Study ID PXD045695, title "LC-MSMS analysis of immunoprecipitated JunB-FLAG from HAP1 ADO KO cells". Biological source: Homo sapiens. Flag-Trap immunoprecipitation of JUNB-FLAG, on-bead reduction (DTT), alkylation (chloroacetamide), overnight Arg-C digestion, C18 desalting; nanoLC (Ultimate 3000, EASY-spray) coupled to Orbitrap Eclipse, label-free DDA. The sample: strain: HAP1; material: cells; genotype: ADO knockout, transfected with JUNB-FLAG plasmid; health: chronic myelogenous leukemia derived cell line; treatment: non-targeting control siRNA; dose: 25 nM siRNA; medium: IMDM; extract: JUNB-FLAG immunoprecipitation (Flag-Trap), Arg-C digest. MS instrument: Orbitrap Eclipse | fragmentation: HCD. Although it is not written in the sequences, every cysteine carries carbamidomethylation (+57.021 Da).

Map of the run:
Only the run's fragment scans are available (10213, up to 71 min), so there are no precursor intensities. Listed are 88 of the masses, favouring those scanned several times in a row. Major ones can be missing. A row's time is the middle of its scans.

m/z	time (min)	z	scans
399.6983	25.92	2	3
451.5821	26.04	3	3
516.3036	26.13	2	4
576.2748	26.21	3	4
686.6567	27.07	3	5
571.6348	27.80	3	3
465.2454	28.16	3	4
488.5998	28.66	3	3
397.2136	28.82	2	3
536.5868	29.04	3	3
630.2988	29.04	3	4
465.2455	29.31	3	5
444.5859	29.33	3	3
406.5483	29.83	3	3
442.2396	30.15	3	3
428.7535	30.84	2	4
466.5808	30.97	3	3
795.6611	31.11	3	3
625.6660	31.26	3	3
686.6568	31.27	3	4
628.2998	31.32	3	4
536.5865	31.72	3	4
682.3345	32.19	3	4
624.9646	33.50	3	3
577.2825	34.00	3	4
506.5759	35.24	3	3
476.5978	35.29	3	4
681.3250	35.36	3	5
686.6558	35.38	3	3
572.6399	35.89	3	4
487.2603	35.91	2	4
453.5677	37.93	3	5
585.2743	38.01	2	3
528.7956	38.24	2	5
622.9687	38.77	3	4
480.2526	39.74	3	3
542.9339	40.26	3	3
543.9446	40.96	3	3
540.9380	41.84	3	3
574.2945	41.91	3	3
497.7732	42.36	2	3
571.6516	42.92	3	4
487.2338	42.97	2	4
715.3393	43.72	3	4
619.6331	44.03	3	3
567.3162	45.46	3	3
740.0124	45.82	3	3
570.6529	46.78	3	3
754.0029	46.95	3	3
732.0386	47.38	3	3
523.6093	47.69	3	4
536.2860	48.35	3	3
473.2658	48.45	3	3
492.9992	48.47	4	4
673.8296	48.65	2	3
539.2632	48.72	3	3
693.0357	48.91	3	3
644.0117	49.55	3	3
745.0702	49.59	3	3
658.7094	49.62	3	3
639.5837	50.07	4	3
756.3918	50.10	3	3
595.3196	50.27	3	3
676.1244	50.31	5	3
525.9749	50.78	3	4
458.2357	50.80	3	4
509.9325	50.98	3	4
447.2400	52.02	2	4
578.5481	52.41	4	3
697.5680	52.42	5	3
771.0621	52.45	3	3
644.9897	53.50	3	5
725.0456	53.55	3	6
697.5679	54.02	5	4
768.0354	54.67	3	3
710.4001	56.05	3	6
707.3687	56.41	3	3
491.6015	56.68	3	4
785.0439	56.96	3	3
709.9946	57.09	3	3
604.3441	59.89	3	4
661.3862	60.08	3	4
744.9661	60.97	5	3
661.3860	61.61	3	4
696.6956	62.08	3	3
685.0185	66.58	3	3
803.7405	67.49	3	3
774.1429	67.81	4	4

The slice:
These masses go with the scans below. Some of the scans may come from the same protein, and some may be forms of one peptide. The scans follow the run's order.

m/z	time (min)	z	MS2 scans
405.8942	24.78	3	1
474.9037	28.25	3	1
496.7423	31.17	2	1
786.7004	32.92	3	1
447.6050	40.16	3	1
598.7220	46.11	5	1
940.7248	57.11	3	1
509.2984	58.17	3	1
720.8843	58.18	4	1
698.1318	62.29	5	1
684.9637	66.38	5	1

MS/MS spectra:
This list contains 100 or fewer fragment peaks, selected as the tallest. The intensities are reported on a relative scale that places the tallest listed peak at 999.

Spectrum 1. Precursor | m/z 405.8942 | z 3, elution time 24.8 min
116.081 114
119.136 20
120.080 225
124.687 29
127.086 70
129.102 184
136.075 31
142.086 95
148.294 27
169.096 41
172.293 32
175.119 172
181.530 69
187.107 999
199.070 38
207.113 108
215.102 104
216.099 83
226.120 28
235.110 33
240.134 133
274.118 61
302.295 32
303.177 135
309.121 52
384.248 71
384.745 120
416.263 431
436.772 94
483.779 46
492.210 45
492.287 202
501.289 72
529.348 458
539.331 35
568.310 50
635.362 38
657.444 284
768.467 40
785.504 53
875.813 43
Ions assigned:
175.119,y1
303.177,y2
416.263,y3
529.348,y4
657.444,y5
785.504,y6
436.772,y7^2
501.289,y8^2
215.102,b2
768.467,y6-NH3
384.745,y6-NH3^2
492.287,y8-H2O^2
187.107,a2
216.099,int(SQ)
Peptide call: DVESQKILQR
Posterior probability: 99%
Source protein: Protein LSM12 (LSM12, Q3MHD2)

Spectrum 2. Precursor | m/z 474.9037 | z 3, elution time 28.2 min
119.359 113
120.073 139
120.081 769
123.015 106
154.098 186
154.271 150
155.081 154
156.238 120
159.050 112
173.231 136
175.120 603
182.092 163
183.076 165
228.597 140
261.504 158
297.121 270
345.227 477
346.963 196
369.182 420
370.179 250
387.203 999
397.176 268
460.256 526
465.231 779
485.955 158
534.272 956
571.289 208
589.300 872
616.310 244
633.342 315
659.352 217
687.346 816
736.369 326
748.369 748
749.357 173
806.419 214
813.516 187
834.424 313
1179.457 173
Ions assigned:
175.120,y1
345.227,y3
460.256,y4
589.300,y5
736.369,y6
616.310,b6
687.346,b7
834.424,b8
571.289,y5-H2O
659.352,a7
806.419,a8
120.081,imm(F)
Peptide call: VTRDGSAFEDGLR
Posterior probability: 99%
Source protein: Double-stranded RNA-specific adenosine deaminase (ADAR, P55265)
Another precursor seems to contribute: QADVFPDR, 2+, precursor 474.23. Ions: y3 387.203, y4 534.272, y5 633.342, y6 748.369

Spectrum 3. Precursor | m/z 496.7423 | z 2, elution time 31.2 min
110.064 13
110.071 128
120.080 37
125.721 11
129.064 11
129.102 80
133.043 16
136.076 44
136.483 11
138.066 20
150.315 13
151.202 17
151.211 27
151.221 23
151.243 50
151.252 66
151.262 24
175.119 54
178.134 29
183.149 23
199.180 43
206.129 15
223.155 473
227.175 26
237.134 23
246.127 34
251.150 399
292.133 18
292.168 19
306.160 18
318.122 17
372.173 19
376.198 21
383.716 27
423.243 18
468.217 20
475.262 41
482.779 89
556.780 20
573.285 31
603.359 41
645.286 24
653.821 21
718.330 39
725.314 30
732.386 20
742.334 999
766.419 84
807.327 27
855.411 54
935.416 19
Ions assigned:
175.119,y1
645.286,y4
742.334,y5
855.411,y6
251.150,b2
318.122,y2-NH3
725.314,y5-NH3
223.155,a2
110.071,imm(H)
120.080,imm(F)
133.043,imm(C(cam))
136.076,imm(Y)
Peptide call: HLPYFCR
Posterior probability: 98%
Source protein: Riboflavin kinase (RFK, Q969G6)

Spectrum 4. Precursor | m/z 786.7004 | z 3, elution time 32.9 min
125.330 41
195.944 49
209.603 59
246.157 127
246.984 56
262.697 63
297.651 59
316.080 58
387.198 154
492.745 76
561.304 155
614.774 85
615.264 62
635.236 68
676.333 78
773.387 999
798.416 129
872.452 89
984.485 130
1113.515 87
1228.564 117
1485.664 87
Ions assigned:
246.157,y2
561.304,y5
676.333,y6
773.387,y7
387.198,y7^2
872.452,y8
798.416,b8
984.485,b10
492.745,b10^2
1113.515,b11
1228.564,b12
614.774,b12^2
1485.664,b14
Peptide call: SGERPVTAGEEDEQVPDSIDAR picked at isotope +1
Posterior probability: 90%
Source protein: Cytosolic iron-sulfur assembly component 2B (CIAO2B, Q9Y3D0)

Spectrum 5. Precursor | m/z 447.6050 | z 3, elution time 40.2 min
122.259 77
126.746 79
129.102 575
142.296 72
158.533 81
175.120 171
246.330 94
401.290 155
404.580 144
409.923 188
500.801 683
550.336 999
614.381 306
Ions assigned:
175.120,y1
401.290,y3
500.801,y8^2
550.336,y9^2
614.381,y10^2
409.923,y10^3
Peptide call: [Acetyl]-AKVNITRDLIR
Posterior probability: 98%
Source protein: WD and tetratricopeptide repeats protein 1 (WDTC1, Q8N5D0)

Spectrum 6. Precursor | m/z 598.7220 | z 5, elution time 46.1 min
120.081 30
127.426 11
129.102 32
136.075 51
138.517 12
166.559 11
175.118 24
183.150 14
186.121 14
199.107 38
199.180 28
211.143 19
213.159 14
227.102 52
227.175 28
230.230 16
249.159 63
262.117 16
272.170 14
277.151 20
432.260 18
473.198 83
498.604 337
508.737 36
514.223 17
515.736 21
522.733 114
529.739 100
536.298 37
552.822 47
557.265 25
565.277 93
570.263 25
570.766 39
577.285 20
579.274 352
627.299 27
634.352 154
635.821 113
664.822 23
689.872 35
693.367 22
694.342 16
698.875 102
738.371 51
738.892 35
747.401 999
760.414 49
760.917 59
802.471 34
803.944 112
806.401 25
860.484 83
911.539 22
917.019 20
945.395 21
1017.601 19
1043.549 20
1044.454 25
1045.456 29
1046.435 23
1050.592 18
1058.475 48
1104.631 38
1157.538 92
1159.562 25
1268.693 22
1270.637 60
Ions assigned:
175.118,y1
432.260,y3
802.471,y6
1017.601,y8
1104.631,y9
552.822,y9^2
634.352,y10^2
698.875,y11^2
747.401,y12^2
498.604,y12^3
803.944,y13^2
536.298,y13^3
860.484,y14^2
917.019,y15^2
211.143,b2
1058.475,b9
529.739,b9^2
1157.538,b10
579.274,b10^2
1270.637,b11
635.821,b11^2
689.872,y11-H2O^2
738.892,y12-NH3^2
570.263,b10-H2O^2
570.766,b10-NH3^2
627.299,b11-NH3^2
183.150,a2
199.107,int(PT)
199.180,int(LL-CO)
213.159,int(VL)
227.102,int(PE)
227.175,int(LL)
262.117,int(FN)
120.081,imm(F)
136.075,imm(Y)
Peptide call: LPTSHTCFNVLLLPEYSSKEKLKER
Posterior probability: 99%
Source protein: Ubiquitin-protein ligase E3A (UBE3A, Q05086)

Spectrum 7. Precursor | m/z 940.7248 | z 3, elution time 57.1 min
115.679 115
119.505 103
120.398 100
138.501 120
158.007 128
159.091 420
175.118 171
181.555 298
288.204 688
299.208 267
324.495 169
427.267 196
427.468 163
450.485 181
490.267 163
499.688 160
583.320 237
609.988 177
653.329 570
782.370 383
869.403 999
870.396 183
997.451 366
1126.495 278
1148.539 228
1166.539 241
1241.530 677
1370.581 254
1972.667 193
Ions assigned: no ion series assigned
Peptide call: unassigned

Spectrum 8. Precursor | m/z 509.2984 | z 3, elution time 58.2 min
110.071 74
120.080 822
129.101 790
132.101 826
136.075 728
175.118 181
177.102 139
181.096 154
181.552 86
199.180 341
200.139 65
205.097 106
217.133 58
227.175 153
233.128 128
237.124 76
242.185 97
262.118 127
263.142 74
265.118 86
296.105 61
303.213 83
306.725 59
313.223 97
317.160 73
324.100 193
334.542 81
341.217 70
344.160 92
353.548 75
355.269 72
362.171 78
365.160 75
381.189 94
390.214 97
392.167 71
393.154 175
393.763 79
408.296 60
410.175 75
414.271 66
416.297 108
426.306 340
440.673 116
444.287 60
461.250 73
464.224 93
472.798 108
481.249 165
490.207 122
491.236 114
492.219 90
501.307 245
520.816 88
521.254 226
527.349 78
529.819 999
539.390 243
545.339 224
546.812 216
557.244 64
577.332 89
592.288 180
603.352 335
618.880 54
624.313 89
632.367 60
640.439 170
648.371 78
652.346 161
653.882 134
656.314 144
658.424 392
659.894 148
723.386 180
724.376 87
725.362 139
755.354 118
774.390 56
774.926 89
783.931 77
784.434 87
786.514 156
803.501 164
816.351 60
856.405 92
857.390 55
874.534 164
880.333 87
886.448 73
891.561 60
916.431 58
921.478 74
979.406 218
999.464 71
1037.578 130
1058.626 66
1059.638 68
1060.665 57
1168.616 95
Ions assigned:
132.101,y1
263.142,y2
652.346,y6
723.386,y7
886.448,y8
227.175,b2
355.269,b3
426.306,b4
539.390,b5
640.439,b6
803.501,b7
874.534,b8
632.367,b12^2
408.296,b4-H2O
199.180,a2
262.118,int(GFG)
313.223,int(LKA)
390.214,int(KGFG)
414.271,int(KAIT)
120.080,imm(F)
136.075,imm(Y)
Peptide call: LLKAITYAKGFGML
Posterior probability: 99%
Source protein: Ubiquitin-protein ligase E3A (UBE3A, Q05086)

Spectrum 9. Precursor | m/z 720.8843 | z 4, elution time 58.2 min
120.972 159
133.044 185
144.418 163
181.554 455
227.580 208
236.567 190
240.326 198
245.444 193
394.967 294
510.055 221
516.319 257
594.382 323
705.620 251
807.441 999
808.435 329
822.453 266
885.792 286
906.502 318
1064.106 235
Ions assigned:
516.319,y4
807.441,y7
906.502,y8
822.453,y14^2
594.382,b5
808.435,b13^2
133.044,imm(C(cam))
Peptide call: RPLNLCPICLHKLQCAVGFSIVER
Posterior probability: 90%
Source protein: Archaemetzincin-2 (AMZ2, Q86W34)

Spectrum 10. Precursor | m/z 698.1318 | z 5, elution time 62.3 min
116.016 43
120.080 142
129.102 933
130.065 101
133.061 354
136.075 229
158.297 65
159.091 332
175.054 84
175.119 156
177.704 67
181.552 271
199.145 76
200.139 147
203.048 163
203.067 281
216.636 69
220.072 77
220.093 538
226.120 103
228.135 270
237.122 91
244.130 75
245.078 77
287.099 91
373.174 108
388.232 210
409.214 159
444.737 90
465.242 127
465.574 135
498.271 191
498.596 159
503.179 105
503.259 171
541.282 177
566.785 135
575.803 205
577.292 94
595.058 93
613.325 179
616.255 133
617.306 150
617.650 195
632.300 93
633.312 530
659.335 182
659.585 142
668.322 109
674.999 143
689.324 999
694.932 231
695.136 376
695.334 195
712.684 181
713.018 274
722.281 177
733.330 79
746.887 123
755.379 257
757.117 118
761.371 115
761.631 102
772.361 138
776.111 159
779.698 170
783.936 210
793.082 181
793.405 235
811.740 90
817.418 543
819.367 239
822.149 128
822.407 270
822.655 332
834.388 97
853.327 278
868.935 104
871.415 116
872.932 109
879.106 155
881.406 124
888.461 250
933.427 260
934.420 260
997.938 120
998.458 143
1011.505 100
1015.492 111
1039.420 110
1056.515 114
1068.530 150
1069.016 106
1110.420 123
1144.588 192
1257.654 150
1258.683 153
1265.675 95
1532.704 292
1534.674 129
Ions assigned: no ion series assigned
Peptide call: not identified

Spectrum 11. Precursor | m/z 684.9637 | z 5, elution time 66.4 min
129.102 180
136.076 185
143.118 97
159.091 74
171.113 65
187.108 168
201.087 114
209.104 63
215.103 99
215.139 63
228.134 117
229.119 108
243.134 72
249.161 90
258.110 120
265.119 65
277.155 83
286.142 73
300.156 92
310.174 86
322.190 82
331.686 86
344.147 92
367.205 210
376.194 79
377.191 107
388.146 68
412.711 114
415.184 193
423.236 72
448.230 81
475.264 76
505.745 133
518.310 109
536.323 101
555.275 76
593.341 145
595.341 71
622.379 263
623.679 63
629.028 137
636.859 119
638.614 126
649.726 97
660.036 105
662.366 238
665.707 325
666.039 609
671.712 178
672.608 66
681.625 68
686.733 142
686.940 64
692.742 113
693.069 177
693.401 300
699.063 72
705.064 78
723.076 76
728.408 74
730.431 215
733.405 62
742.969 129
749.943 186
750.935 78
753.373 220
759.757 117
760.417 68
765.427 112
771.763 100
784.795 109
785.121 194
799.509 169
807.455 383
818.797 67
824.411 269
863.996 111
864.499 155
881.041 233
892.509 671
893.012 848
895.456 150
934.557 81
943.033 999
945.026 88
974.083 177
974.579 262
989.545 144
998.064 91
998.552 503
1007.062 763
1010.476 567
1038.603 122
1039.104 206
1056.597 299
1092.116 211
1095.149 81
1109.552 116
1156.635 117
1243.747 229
Ions assigned:
376.194,y4
636.859,y11^2
693.401,y12^2
749.943,y13^2
807.455,y14^2
863.996,y15^2
892.509,y16^2
595.341,y16^3
943.033,y17^2
629.028,y17^3
1007.062,y18^2
671.712,y18^3
1056.597,y19^2
1092.116,y20^2
728.408,y20^3
1156.635,y21^2
209.104,b2
322.190,b3
423.236,b4
536.323,b5
593.341,b6
753.373,b7
377.191,b7^2
824.411,b8
412.711,b8^2
895.456,b9
448.230,b9^2
1010.476,b10
505.745,b10^2
1109.552,b11
555.275,b11^2
998.064,y18-H2O^2
998.552,y18-NH3^2
518.310,b5-H2O
143.118,int(LG-CO)
171.113,int(LG)
187.108,int(DV-CO)
201.087,int(EA)
215.103,int(DV)
215.139,int(IT)
228.134,int(VQ)
229.119,int(VE)
243.134,int(LE)
258.110,int(QE)
286.142,int(ADV)
300.156,int(VEA)
344.147,int(DVE)
415.184,int(ADVE)
864.499,y15^2 iso1
893.012,y16^2 iso1
Peptide call: AHITLGCAADVEAVQTGLDLLEILRQEKGGSR
Posterior probability: 99%
Source protein: 2',3'-cyclic-nucleotide 3'-phosphodiesterase (CNP, P09543)

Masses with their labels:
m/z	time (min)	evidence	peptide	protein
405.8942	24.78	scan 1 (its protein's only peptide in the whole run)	DVESQKILQR	LSM12 (rests on one peptide)
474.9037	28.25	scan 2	VTRDGSAFEDGLR	ADAR
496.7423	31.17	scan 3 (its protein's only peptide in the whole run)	HLPYFCR	RFK (rests on one peptide)
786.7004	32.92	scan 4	SGERPVTAGEEDEQVPDSIDAR picked at isotope +1	CIAO2B
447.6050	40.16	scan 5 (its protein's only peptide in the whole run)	[Acetyl]-AKVNITRDLIR	WDTC1 (rests on one peptide)
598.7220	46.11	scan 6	LPTSHTCFNVLLLPEYSSKEKLKER	UBE3A
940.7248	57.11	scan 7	no label	-
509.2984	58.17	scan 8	LLKAITYAKGFGML	UBE3A
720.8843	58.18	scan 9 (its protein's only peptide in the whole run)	RPLNLCPICLHKLQCAVGFSIVER	AMZ2 (rests on one peptide)
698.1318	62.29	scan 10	no label	-
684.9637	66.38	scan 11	AHITLGCAADVEAVQTGLDLLEILRQEKGGSR	CNP

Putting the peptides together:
- Scans 6 and 8: 2 peptides of Ubiquitin-protein ligase E3A (UBE3A, Q05086). These scans cover residues 837-875 of its 875 residues.